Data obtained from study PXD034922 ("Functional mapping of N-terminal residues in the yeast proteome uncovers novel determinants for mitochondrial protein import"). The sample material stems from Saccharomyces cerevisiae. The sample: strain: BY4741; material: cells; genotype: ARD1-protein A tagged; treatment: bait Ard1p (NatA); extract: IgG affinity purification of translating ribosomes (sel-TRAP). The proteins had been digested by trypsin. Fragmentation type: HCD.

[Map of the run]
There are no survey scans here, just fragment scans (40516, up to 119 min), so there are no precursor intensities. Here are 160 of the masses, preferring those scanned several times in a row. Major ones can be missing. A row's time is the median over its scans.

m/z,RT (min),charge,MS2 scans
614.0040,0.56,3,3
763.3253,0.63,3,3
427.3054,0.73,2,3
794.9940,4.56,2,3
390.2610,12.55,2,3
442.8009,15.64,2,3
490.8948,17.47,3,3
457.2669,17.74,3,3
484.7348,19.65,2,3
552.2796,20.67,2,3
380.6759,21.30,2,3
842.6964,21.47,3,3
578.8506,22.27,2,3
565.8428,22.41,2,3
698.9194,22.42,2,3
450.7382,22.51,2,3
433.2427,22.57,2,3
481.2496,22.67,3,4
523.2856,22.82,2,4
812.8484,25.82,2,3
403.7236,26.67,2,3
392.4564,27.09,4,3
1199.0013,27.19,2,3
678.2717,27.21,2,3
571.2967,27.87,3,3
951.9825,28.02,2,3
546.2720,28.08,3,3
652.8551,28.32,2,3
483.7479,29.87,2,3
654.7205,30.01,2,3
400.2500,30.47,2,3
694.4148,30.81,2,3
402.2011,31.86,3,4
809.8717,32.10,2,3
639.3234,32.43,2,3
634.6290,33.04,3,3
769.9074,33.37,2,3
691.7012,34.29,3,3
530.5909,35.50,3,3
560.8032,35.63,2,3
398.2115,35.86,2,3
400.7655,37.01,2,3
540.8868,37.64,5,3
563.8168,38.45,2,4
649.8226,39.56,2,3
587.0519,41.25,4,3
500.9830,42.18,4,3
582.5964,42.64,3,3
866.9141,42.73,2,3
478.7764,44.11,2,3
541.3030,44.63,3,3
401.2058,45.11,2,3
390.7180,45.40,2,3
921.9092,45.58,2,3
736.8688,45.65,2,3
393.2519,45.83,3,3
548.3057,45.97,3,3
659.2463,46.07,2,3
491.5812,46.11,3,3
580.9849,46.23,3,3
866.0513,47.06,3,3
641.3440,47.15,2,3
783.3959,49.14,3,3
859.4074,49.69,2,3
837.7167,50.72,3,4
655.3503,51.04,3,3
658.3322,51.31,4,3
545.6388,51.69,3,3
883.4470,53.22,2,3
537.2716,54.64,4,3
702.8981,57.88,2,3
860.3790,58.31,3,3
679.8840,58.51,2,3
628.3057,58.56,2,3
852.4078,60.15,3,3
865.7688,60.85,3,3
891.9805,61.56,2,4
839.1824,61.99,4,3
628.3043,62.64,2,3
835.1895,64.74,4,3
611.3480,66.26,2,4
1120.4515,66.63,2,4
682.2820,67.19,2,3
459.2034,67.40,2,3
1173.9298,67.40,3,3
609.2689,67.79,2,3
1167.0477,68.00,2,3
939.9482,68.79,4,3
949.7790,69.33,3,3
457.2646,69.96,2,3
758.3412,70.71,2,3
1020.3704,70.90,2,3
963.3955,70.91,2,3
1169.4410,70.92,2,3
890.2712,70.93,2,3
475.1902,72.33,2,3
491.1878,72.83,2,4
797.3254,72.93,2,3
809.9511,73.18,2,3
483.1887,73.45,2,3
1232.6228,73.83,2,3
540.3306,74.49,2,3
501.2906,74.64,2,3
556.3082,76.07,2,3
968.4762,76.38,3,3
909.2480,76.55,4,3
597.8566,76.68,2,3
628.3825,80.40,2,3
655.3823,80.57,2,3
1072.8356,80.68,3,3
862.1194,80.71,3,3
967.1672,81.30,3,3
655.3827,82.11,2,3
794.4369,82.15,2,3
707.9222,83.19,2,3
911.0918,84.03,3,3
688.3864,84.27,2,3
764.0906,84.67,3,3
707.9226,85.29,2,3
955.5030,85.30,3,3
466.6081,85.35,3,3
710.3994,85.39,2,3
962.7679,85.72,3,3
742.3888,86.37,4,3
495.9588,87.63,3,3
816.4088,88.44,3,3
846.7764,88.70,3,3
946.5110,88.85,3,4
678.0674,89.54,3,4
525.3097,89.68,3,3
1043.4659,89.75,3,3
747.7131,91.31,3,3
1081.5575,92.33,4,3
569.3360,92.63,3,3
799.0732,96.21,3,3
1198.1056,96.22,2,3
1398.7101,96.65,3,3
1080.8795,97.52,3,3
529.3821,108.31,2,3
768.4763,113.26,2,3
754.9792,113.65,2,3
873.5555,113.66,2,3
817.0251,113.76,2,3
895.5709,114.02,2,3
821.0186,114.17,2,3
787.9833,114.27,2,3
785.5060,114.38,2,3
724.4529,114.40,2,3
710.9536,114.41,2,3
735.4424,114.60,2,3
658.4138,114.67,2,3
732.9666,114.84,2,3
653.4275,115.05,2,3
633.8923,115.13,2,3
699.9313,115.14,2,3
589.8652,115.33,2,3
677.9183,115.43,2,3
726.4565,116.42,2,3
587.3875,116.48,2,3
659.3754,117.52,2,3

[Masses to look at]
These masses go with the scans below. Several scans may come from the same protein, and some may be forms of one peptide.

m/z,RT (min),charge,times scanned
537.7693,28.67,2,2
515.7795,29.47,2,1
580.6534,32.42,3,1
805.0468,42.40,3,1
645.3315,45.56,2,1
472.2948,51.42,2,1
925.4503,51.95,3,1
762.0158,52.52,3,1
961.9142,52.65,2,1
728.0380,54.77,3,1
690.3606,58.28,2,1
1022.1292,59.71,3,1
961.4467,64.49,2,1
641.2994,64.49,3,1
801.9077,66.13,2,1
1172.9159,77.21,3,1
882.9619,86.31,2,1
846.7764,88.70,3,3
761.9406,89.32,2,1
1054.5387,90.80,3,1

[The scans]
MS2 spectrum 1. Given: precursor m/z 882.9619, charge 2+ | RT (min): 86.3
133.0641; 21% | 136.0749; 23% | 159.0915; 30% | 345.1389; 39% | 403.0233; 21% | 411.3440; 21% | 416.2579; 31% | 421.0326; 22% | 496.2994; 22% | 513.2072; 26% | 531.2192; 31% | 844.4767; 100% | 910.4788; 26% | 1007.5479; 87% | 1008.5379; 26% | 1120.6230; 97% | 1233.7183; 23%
ID: ETNWIIYPLWVMAK with an M+1 precursor
Certainty: strong, 90%
Alternative assignments: n/a
Fragment ions:
mz,ion
844.4767,y7
1120.6230,y9
1007.5479,y8
345.1389,b3
531.2192,b4
159.0915,immonium W
513.2072,b4-18
1233.7183,y10
136.0749,immonium Y

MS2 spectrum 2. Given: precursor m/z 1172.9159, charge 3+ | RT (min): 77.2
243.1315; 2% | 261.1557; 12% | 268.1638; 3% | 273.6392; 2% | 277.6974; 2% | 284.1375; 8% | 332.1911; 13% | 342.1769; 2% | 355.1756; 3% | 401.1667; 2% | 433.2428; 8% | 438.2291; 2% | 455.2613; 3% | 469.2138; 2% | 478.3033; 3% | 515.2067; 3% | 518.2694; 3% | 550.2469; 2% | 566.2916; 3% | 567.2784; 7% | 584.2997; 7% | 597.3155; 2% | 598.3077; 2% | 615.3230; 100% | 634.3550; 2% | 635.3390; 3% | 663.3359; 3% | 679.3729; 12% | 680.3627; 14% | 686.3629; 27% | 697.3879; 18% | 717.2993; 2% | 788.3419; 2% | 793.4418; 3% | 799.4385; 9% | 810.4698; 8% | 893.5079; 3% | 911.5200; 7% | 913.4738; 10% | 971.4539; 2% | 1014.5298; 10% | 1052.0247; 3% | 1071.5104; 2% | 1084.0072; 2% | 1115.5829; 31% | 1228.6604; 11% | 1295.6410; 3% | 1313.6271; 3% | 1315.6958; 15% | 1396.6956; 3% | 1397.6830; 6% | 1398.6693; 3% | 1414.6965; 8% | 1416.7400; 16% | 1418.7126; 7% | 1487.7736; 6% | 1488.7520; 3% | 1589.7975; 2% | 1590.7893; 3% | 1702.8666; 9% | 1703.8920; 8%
ID: ELLNNILTGDTETPSSENTATSITTNLAPWANK
Certainty: very strong, 99%
Alternative assignments: n/a
Fragment ions:
mz,ion
615.3230,y5
1115.5829,y10
686.3629,y6
697.3879,b6
1416.7400,y13
1315.6958,y12
680.3627,b6-17
332.1911,y3
679.3729,b6-18
261.1557,y2
1228.6604,y11
913.4738,y8
1014.5298,y9
1702.8666,y16
799.4385,y7
1414.6965,b13
810.4698,b7
284.1375,internal PW
567.2784,b5-17
911.5200,b8
584.2997,b5
1397.6830,b13-17
1487.7736,y14
793.4418,b7-17
1052.0247,y20^2+
455.2613,internal LLNN
355.1756,internal APW
515.2067,internal PSSEN
893.5079,b8-18
1396.6956,b13-18
566.2916,b5-18
1295.6410,b12-18
518.2694,y4
342.1769,internal LNN
469.2138,internal PWAN
243.1315,b2
401.1667,internal PSSE

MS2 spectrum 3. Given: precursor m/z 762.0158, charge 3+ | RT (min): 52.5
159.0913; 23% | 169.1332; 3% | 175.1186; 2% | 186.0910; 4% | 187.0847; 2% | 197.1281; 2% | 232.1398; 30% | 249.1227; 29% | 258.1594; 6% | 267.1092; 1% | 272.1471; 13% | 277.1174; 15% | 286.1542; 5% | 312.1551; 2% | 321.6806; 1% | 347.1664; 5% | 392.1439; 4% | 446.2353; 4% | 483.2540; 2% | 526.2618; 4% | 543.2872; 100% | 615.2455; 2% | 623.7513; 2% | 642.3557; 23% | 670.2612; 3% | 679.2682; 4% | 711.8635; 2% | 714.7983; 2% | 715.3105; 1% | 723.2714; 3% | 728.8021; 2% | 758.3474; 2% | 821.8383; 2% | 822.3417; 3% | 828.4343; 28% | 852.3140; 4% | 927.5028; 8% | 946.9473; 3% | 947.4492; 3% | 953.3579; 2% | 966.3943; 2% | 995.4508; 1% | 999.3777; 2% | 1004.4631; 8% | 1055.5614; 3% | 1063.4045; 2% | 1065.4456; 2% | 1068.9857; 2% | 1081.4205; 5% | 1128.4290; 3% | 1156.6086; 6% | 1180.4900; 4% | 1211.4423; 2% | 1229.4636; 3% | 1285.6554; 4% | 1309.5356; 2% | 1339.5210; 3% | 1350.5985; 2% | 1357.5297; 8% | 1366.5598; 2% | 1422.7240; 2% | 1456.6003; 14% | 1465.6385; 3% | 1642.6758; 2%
ID: FEDGSYYHETQVWVPVDGR
Certainty: very strong, 99%
Alternative assignments: n/a
Fragment ions:
mz,ion
543.2872,y5
232.1398,y2
249.1227,a2
828.4343,y7
642.3557,y6
159.0913,immonium W
277.1174,b2
1456.6003,b12
272.1471,y5^2+
1357.5297,b11
927.5028,y8
1004.4631,y17^2+
1156.6086,y10
258.1594,internal VW-28
347.1664,y3
286.1542,internal VW
446.2353,y4
526.2618,y5-17
392.1439,b3
1285.6554,y11
679.2682,b11^2+
947.4492,y16^2+ iso1
169.1332,internal VP-28
822.3417,b13^2+ iso1
1128.4290,b9
670.2612,b11-18^2+
1229.4636,b10
946.9473,y16^2+
1339.5210,b11-18
1055.5614,y9
711.8635,y12^2+
175.1186,y1
1642.6758,b13
312.1551,internal PVD
1068.9857,y18^2+
999.3777,b8
728.8021,b12^2+
821.8383,b13^2+
197.1281,internal VP
615.2455,b10^2+
267.1092,internal HE
321.6806,y6^2+
995.4508,y17-18^2+

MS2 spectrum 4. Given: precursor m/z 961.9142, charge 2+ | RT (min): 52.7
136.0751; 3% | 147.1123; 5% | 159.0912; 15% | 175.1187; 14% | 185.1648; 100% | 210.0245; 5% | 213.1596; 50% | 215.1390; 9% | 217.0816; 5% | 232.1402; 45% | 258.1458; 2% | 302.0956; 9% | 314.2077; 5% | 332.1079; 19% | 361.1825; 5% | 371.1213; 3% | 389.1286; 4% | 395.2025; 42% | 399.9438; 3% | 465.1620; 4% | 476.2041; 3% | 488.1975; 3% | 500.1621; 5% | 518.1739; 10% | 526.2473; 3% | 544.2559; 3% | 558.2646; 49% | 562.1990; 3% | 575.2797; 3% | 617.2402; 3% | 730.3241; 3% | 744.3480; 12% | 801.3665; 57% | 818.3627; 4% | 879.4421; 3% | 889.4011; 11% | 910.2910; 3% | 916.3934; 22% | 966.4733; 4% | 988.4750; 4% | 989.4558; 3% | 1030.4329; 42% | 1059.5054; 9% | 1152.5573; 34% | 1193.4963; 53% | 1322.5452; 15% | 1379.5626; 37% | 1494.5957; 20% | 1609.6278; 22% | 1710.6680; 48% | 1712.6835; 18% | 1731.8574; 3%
ID: VITDDGEYNDGWYYGR
Certainty: very strong, 99%
Alternative assignments: n/a
Fragment ions:
mz,ion
185.1648,a2
801.3665,y6
1193.4963,y9
213.1596,b2
558.2646,y4
1710.6680,y14
232.1402,y2
395.2025,y3
1030.4329,y8
1379.5626,y11
916.3934,y7
1609.6278,y13
1494.5957,y12
332.1079,internal TDD
159.0912,immonium W
1322.5452,y10
175.1187,y1
744.3480,y5
215.1390,internal IT
302.0956,internal DGE
217.0816,internal TD
314.2077,b3
389.1286,internal TDDG
465.1620,internal DGEY
136.0751,immonium Y
526.2473,b5-18
730.3241,b7
544.2559,b5

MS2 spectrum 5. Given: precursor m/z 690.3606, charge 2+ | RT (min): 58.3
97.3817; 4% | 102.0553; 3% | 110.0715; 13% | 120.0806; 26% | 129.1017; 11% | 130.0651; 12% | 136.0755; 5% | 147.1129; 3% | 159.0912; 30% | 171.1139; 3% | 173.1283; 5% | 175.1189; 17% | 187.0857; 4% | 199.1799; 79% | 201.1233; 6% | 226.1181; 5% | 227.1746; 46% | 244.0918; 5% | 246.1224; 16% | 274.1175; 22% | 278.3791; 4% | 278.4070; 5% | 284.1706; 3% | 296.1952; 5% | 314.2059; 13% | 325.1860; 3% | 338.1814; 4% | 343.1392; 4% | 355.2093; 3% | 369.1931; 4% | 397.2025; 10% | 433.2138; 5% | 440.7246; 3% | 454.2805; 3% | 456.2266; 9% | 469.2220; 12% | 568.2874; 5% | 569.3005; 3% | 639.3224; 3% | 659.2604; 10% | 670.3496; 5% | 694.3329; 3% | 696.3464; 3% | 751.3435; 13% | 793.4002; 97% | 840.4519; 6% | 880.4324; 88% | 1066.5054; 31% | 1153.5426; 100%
ID: LLSWSPQVMYR
Certainty: very strong, 99%
Alternative assignments: n/a
Fragment ions:
mz,ion
1153.5426,y9
793.4002,y6
880.4324,y7
199.1799,a2
227.1746,b2
1066.5054,y8
159.0912,immonium W
274.1175,internal SW
175.1189,y1
246.1224,internal SW-28
314.2059,b3
469.2220,y3
397.2025,y6^2+
456.2266,internal PQVM
201.1233,internal LS
568.2874,y4
296.1952,b3-18
173.1283,internal LS-28
226.1181,internal PQ
136.0755,immonium Y
338.1814,y2
440.7246,y7^2+
325.1860,internal PQV
569.3005,b5-18
696.3464,y5

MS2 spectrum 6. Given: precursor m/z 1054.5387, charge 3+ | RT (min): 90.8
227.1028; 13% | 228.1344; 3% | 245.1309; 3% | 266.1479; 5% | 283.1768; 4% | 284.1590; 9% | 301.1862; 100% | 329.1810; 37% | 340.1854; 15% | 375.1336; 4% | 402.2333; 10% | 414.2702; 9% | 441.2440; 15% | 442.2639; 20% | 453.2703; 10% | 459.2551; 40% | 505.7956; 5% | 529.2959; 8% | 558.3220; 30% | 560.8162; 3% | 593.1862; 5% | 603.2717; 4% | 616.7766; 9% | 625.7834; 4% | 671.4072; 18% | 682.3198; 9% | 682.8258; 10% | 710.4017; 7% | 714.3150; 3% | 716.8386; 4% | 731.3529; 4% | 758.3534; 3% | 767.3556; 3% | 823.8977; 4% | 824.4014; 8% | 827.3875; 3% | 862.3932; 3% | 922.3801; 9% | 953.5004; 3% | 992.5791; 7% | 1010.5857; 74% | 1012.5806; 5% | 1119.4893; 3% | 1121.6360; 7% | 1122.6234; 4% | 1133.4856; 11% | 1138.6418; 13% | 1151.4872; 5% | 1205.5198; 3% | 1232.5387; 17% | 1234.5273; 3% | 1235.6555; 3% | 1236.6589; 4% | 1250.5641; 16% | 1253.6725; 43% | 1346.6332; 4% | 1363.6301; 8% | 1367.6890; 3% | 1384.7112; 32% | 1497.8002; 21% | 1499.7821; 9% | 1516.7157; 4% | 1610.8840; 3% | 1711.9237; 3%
ID: TLNISSDMSDSVLSTLLMDQPEIIVGTPGK
Certainty: very strong, 99%
Alternative assignments: n/a
Fragment ions:
mz,ion
301.1862,y3
1010.5857,y10
1253.6725,y12
459.2551,y5
329.1810,b3
1384.7112,y13
558.3220,y6
1497.8002,y14
442.2639,b4
671.4072,y7
1232.5387,b12-18
1250.5641,b12
340.1854,internal PEI
441.2440,y5-18
227.1028,internal PE
1138.6418,y11
453.2703,internal PEII
402.2333,y4
414.2702,a4
284.1590,y3-17
529.2959,b5
1363.6301,b13
992.5791,y10-18
505.7956,y10^2+
1151.4872,b11
1236.6589,y12-18 iso1
375.1336,internal MDQ
283.1768,y3-18
731.3529,b7
1711.9237,y16
1610.8840,y15
245.1309,internal LM
862.3932,b8
228.1344,internal LN
1235.6555,y12-18
1367.6890,y13-17
560.8162,y11-18^2+

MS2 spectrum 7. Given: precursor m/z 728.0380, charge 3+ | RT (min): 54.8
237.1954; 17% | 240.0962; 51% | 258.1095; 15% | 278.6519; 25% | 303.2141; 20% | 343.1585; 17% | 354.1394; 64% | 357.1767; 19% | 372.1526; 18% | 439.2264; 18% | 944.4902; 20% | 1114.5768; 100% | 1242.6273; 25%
ID: EQNILDQVQPEIEEVDRK
Certainty: strong, 90%
Alternative assignments: n/a
Fragment ions:
mz,ion
1114.5768,y9
354.1394,b3-18
240.0962,b2-18
1242.6273,y10
303.2141,y2
357.1767,internal LDQ
372.1526,b3
258.1095,b2

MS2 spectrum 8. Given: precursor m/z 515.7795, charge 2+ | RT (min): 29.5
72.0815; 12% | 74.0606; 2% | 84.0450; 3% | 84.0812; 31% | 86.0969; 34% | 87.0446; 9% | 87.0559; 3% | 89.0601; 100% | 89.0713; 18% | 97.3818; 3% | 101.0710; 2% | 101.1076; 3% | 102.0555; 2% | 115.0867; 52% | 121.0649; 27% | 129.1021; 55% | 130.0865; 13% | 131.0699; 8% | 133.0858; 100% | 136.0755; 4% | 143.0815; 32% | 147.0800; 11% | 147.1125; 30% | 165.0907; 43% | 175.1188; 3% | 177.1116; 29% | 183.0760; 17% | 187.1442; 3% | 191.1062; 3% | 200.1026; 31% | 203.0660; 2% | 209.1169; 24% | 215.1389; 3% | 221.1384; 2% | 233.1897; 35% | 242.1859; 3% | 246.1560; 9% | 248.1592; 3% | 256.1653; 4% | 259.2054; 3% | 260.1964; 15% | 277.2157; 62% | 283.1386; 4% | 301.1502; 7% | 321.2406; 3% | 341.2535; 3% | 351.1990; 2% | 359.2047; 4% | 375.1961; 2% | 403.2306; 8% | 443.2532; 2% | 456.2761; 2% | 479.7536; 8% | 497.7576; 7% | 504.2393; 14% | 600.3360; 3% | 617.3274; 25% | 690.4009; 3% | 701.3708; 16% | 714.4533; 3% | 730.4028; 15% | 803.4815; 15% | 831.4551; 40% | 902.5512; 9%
ID: AQTLLEEAR
Certainty: very strong, 99%
Alternative assignments: n/a
Fragment ions:
mz,ion
831.4551,y7
86.0969,immonium L/I
200.1026,b2
617.3274,y5
183.0760,b2-17
730.4028,y6
504.2393,y4
246.1560,y2
301.1502,b3
283.1386,b3-18
175.1188,y1
84.0450,immonium E-18
74.0606,immonium T
101.0710,immonium Q
102.0555,immonium E
375.1961,y3

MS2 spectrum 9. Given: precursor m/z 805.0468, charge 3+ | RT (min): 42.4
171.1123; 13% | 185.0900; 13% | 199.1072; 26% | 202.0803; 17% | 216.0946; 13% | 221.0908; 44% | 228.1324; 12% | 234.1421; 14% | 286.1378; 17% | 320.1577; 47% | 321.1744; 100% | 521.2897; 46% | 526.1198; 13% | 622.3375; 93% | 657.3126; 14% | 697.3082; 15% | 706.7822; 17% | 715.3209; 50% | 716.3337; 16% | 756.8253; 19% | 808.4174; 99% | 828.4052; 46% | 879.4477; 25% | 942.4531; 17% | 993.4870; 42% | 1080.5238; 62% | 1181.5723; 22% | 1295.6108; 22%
ID: TPSPSSSALNSSNTSNAWTTVSSK with an M+2 precursor
Certainty: very weak, 35%
Alternative assignments: TPSPSSSALN(+0.98)SSNTSNAWTTVSSK with an M+1 precursor - very weak, 30%; TPSPSSSALNSSN(+0.98)TSNAWTTVSSK with an M+1 precursor - very weak, 20%
Fragment ions under the best match:
mz,ion
321.1744,y3
808.4174,y7
622.3375,y6
1080.5238,y10
715.3209,b8
828.4052,b9
521.2897,y5
993.4870,y9
199.1072,b2
879.4477,y8
1295.6108,y12
1181.5723,y11
286.1378,b3
942.4531,b10
202.0803,internal NS
697.3082,b8-18
234.1421,y2
216.0946,internal NT
171.1123,a2
185.0900,internal PS
228.1324,internal LN

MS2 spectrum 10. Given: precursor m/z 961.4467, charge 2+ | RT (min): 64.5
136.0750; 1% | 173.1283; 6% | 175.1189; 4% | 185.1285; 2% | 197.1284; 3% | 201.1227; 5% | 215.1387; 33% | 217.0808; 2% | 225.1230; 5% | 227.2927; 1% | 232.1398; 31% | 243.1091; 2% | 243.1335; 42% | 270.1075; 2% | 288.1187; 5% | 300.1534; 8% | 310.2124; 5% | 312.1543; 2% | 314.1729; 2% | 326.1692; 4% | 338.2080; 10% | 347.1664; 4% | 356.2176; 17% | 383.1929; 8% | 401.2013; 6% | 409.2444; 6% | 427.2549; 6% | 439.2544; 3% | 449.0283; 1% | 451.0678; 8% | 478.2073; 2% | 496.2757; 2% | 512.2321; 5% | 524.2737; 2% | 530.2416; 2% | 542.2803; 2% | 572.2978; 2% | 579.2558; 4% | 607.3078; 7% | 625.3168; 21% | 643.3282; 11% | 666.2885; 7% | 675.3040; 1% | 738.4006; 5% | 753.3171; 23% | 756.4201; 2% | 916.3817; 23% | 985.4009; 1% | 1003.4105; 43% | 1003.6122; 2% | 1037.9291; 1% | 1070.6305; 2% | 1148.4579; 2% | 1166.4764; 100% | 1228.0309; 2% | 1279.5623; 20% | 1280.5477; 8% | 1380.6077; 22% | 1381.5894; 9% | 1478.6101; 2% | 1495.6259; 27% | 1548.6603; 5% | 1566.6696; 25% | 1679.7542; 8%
ID: EIIADTIYSYSSTMDGR
Certainty: very strong, 99%
Alternative assignments: n/a
Fragment ions:
mz,ion
1166.4764,y10
1003.4105,y9
243.1335,b2
215.1387,a2
232.1398,y2
1495.6259,y13
1566.6696,y14
916.3817,y8
753.3171,y7
1380.6077,y12
625.3168,b6-18
1279.5623,y11
356.2176,b3
643.3282,b6
338.2080,b3-18
300.1534,internal IAD
1679.7542,y15
666.2885,y6
409.2444,b4-18
401.2013,internal IADT
427.2549,b4
288.1187,internal ADT
225.1230,b2-18
1548.6603,y14-18
738.4006,b7-18
175.1189,y1
347.1664,y3
579.2558,y5
185.1285,internal IA
217.0808,internal DT
1478.6101,y13-17
524.2737,b5-18
1148.4579,y10-18
270.1075,internal ADT-18
478.2073,y4
542.2803,b5
985.4009,y9-18
136.0750,immonium Y

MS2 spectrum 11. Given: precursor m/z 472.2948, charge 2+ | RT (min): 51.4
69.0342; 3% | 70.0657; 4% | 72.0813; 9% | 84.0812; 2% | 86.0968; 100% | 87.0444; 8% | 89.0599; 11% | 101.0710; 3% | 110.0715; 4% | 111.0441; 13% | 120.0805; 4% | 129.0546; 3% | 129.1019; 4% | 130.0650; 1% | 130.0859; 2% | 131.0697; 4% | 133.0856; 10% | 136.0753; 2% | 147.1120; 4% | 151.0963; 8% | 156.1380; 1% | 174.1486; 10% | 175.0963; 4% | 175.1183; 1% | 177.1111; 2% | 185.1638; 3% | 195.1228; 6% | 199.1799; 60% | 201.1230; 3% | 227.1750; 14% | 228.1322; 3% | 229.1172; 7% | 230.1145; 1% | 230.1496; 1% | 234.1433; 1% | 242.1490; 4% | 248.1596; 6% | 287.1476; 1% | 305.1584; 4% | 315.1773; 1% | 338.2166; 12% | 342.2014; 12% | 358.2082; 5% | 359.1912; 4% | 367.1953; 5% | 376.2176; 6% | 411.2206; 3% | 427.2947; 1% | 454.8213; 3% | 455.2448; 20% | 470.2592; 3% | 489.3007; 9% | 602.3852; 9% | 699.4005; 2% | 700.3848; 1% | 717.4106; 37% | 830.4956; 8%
ID: LLDLLQTK
Certainty: very strong, 99%
Alternative assignments: n/a
Fragment ions:
mz,ion
86.0968,immonium L/I
199.1799,a2
717.4106,y6
227.1750,b2
342.2014,b3
602.3852,y5
489.3007,y4
830.4956,y7
229.1172,internal LD
248.1596,y2
376.2176,y3
358.2082,y3-18
359.1912,y3-17
242.1490,internal LQ
129.1019,y1-18
147.1120,y1
470.2592,internal DLLQ
201.1230,internal LD-28
101.0710,immonium Q
84.0812,immonium K-17
699.4005,y6-18
130.0859,y1-17
230.1496,y2-18
230.1145,internal QT
700.3848,y6-17

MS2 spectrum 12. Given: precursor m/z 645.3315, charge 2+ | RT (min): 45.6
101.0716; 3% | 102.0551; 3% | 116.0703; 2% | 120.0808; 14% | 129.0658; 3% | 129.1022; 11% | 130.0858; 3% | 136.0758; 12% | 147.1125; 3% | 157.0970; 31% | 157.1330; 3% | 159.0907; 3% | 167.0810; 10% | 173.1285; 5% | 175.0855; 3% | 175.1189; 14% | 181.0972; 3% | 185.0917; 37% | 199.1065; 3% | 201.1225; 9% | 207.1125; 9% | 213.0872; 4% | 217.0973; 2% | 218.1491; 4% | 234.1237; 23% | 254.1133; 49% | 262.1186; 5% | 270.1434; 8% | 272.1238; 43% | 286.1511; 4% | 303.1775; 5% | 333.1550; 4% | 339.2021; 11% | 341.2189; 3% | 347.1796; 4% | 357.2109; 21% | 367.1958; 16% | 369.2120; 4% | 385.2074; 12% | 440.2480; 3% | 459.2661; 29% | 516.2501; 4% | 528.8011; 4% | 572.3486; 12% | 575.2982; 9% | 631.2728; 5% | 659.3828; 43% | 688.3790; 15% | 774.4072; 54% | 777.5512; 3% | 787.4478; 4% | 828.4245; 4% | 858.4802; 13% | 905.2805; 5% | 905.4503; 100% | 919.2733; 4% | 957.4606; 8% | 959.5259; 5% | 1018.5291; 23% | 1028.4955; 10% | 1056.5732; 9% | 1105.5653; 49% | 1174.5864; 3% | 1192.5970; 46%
ID: PSSIMDSIGVQR
Certainty: very strong, 99%
Alternative assignments: n/a
Fragment ions:
mz,ion
905.4503,y8
774.4072,y7
1105.5653,y10
254.1133,b3-18
1192.5970,y11
272.1238,b3
659.3828,y6
185.0917,b2
157.0970,a2
459.2661,y4
1018.5291,y9
357.2109,a4
367.1958,b4-18
175.1189,y1
572.3486,y5
385.2074,b4
167.0810,b2-18
201.1225,internal SI
303.1775,y2
173.1285,internal SI-28
631.2728,b6
516.2501,b5
286.1511,y2-17
1174.5864,y11-18
101.0716,immonium Q

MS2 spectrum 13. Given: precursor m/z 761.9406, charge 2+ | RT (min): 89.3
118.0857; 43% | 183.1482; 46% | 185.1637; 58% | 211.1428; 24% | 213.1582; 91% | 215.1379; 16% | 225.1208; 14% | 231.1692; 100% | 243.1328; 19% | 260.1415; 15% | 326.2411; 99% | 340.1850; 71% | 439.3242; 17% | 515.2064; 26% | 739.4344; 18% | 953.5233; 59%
ID: LVLIANDVDPIELV
Certainty: very strong, 99%
Alternative assignments: n/a
Fragment ions:
mz,ion
231.1692,y2
326.2411,b3
213.1582,b2
340.1850,internal PIE
953.5233,b9
185.1637,a2
183.1482,internal PI-28
118.0857,y1
211.1428,internal PI
243.1328,internal IE
739.4344,b7
439.3242,b4
215.1379,internal IE-28
225.1208,internal IE-18

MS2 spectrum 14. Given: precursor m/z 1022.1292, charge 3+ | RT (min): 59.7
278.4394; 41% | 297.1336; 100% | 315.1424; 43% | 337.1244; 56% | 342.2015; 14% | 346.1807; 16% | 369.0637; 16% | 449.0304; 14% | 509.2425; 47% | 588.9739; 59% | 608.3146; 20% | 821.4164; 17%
ID: LVEVGGSGDDDNNDIGNSDELQNVVYGNR
Certainty: weak, 60%
Alternative assignments: other - weak, 40%
Fragment ions:
mz,ion
509.2425,y4
608.3146,y5
821.4164,y7
346.1807,y3
342.2015,b3

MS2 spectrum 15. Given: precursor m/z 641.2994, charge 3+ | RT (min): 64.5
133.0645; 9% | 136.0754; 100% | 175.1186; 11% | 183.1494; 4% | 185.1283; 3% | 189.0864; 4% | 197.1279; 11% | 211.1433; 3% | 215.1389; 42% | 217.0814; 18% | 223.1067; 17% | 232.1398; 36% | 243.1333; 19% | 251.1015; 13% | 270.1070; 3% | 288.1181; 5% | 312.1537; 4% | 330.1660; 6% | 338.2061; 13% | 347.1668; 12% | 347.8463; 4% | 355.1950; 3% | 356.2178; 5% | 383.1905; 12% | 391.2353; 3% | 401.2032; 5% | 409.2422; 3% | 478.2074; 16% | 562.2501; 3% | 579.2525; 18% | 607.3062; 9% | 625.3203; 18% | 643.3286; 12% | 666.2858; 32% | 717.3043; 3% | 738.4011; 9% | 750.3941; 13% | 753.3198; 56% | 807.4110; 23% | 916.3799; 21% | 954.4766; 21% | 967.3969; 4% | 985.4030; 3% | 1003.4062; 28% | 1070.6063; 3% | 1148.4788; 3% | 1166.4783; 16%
Same neutral mass as scan 10, at another charge and at about the same time. Shared peaks include scan 10's y3, y4, y5, y6, y7, y8, y9 and y10.
ID: EIIADTIYSYSSTMDGR
Certainty: very strong, 99%
Alternative assignments: n/a
Fragment ions:
mz,ion
136.0754,immonium Y
753.3198,y7
215.1389,a2
232.1398,y2
666.2858,y6
1003.4062,y9
916.3799,y8
243.1333,b2
217.0814,internal DT
579.2525,y5
625.3203,b6-18
223.1067,internal YS-28
478.2074,y4
1166.4783,y10
338.2061,b3-18
251.1015,internal YS
643.3286,b6
347.1668,y3
175.1186,y1
738.4011,b7-18
330.1660,internal DTI
288.1181,internal ADT
401.2032,internal IADT
356.2178,b3
189.0864,internal ST
312.1537,internal DTI-18
270.1070,internal ADT-18
185.1283,internal IA
985.4030,y9-18
409.2422,b4-18

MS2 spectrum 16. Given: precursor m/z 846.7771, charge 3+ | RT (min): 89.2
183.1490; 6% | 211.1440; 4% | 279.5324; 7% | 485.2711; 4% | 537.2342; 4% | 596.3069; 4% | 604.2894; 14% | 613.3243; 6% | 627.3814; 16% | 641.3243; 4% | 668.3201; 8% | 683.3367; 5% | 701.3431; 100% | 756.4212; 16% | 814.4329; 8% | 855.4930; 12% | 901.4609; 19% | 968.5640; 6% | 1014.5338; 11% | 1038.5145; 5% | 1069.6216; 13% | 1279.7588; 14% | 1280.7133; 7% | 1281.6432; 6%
ID: LNTGVQPDNVLEMLLSLPPGSESK
Certainty: strong, 90%
Alternative assignments: n/a
Fragment ions:
mz,ion
701.3431,y7
901.4609,y9
604.2894,y6
1014.5338,y10
668.3201,internal PDNVLE
814.4329,y8
613.3243,b6
183.1490,internal LP-28
683.3367,y7-18
1038.5145,b10
211.1440,internal LP
596.3069,b6-17
485.2711,b5

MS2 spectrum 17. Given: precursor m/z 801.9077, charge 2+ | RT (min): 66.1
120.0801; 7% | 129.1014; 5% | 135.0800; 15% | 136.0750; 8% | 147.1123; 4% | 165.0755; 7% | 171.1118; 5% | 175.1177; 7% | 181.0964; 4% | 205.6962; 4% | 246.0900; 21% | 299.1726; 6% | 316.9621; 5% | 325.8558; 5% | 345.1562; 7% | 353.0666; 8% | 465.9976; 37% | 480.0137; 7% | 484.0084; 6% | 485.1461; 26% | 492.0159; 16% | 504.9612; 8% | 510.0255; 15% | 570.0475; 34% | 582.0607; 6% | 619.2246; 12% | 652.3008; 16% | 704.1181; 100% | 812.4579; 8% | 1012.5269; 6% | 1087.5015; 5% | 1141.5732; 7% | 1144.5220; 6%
ID: LGQYEEALLYFEK
Certainty: strong, 90%
Alternative assignments: n/a
Fragment ions:
mz,ion
136.0750,immonium Y
812.4579,y6
1141.5732,y9
120.0801,immonium F
299.1726,b3
1012.5269,y8
171.1118,b2
129.1014,y1-18
147.1123,y1

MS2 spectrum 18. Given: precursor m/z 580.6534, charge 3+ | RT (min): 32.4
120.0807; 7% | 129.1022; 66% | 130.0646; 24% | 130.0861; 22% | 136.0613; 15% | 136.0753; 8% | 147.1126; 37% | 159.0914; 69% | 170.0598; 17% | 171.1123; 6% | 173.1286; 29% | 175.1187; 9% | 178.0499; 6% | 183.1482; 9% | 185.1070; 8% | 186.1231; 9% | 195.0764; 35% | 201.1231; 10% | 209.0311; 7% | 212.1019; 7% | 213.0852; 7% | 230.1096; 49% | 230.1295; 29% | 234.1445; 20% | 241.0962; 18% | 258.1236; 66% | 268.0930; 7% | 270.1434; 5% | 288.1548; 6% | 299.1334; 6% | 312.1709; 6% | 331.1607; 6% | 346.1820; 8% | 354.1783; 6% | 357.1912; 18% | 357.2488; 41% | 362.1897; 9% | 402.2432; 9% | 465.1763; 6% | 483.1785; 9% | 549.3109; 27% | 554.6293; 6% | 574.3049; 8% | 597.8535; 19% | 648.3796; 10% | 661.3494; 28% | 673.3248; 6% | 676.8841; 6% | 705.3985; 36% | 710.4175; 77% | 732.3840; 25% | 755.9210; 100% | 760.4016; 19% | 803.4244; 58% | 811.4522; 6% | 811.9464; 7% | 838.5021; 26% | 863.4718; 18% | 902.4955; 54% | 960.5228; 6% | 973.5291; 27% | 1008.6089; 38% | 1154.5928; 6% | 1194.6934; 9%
ID: TQTGSAWGIKPQQPIK
Certainty: very strong, 99%
Alternative assignments: n/a
Fragment ions:
mz,ion
755.9210,y14^2+
710.4175,y6
159.0914,immonium W
129.1022,y1-18
230.1096,b2
357.2488,y3
1008.6089,y9
147.1126,y1
705.3985,y13^2+
838.5021,y7
130.0861,y1-17
597.8535,y10^2+
1194.6934,y10
212.1019,b2-18
213.0852,b2-17
171.1123,internal GI
331.1607,b3
354.1783,internal PQQ
676.8841,y12^2+
Probably co-isolated: WAVAASQAVEK [z=2] - b2 258.1236, b3 357.1912, y6 661.3494, y7 732.3840, y8 803.4244, y9 902.4955, y10 973.5291

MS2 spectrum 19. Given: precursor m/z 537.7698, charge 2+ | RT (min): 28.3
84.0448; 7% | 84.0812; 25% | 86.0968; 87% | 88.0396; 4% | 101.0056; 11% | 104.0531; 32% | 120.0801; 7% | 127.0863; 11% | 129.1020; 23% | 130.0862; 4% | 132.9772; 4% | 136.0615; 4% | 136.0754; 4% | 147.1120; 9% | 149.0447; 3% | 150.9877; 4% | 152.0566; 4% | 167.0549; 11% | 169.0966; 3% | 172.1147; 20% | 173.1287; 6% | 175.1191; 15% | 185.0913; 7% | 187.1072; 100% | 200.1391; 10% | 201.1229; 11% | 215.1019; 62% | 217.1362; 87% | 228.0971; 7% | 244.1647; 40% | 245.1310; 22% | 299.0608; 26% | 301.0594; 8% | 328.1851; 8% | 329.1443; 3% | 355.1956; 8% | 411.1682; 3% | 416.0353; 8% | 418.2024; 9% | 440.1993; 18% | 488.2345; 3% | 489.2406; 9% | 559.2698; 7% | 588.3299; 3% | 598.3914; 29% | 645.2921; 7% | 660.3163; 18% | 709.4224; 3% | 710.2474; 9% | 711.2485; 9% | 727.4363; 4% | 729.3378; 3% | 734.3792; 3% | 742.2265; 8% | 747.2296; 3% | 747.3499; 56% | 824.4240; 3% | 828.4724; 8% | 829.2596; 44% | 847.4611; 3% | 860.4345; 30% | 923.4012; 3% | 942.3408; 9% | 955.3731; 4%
ID: DVISTADEPK
Certainty: very strong, 99%
Alternative assignments: n/a
Fragment ions:
mz,ion
187.1072,a2
86.0968,immonium L/I
215.1019,b2
747.3499,y7
244.1647,y2
860.4345,y8
84.0812,immonium K-17
129.1020,y1-18
660.3163,y6
201.1229,internal IS
147.1120,y1
328.1851,b3
355.1956,y3-18
559.2698,y5
84.0448,immonium E-18
173.1287,internal IS-28
130.0862,y1-17
88.0396,a1
488.2345,y4
729.3378,y7-18

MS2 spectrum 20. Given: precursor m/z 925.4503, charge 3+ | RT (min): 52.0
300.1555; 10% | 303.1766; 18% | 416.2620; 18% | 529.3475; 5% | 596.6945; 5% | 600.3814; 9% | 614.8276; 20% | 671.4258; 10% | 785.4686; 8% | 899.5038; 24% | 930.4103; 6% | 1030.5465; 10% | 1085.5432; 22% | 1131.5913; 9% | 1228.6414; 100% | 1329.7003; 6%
ID: LADANSDTAALSNSNTPTMNNAALLQR
Certainty: very strong, 99%
Alternative assignments: n/a
Fragment ions:
mz,ion
1228.6414,y11
899.5038,y8
614.8276,y11^2+
416.2620,y3
303.1766,y2
300.1555,b3
1030.5465,y9
671.4258,y6
1131.5913,y10
600.3814,y5
785.4686,y7
930.4103,b10
1329.7003,y12
529.3475,y4

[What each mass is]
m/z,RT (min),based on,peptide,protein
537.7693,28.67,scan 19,DVISTADEPK,SYH1
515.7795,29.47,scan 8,AQTLLEEAR,BOI1
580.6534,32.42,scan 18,TQTGSAWGIKPQQPIK,SYH1
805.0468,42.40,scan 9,TPSPSSSALNSSNTSNAWTTVSSK with an M+2 precursor (uncertain),SYH1
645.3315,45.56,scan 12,PSSIMDSIGVQR,SYH1
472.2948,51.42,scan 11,LLDLLQTK,DBP9
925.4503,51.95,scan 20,LADANSDTAALSNSNTPTMNNAALLQR,SYH1
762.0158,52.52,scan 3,FEDGSYYHETQVWVPVDGR,SYH1
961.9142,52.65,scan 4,VITDDGEYNDGWYYGR,BOI1
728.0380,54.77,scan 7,EQNILDQVQPEIEEVDRK,SYH1
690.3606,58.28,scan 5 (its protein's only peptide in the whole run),LLSWSPQVMYR,YGR026W (rests on one peptide)
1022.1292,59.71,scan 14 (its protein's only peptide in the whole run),LVEVGGSGDDDNNDIGNSDELQNVVYGNR (uncertain),"ETP1, if the peptide is right (rests on one peptide)"
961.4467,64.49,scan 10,EIIADTIYSYSSTMDGR,SYH1
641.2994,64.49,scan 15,EIIADTIYSYSSTMDGR,SYH1
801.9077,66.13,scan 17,LGQYEEALLYFEK,CDC27
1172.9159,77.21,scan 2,ELLNNILTGDTETPSSENTATSITTNLAPWANK,SYH1
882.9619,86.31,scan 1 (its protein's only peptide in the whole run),ETNWIIYPLWVMAK with an M+1 precursor,CSN12 (rests on one peptide)
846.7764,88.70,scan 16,LNTGVQPDNVLEMLLSLPPGSESK,SYH1
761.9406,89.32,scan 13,LVLIANDVDPIELV,RPL8B (or a close relative)
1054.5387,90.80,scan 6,TLNISSDMSDSVLSTLLMDQPEIIVGTPGK,DBP9

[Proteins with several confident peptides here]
- Scans 2, 3, 7, 9, 10, 12, 15, 16, 18, 19 and 20: 10 peptides of SMY2 homolog 2 (SYH1, Q02875). These scans cover residues 16-54, 271-289, 373-400, 479-511, 566-581, 646-669 and 759-799 of its 849 residues.
- Scans 4 and 8: 2 peptides of BEM1-interacting protein 1 (BOI1, P38041). These scans cover residues 42-57 and 917-925 of its 980 residues.
- Scans 6 and 11: 2 peptides of ATP-dependent RNA helicase DBP9 (DBP9, Q06218). These scans cover residues 127-164 of its 594 residues.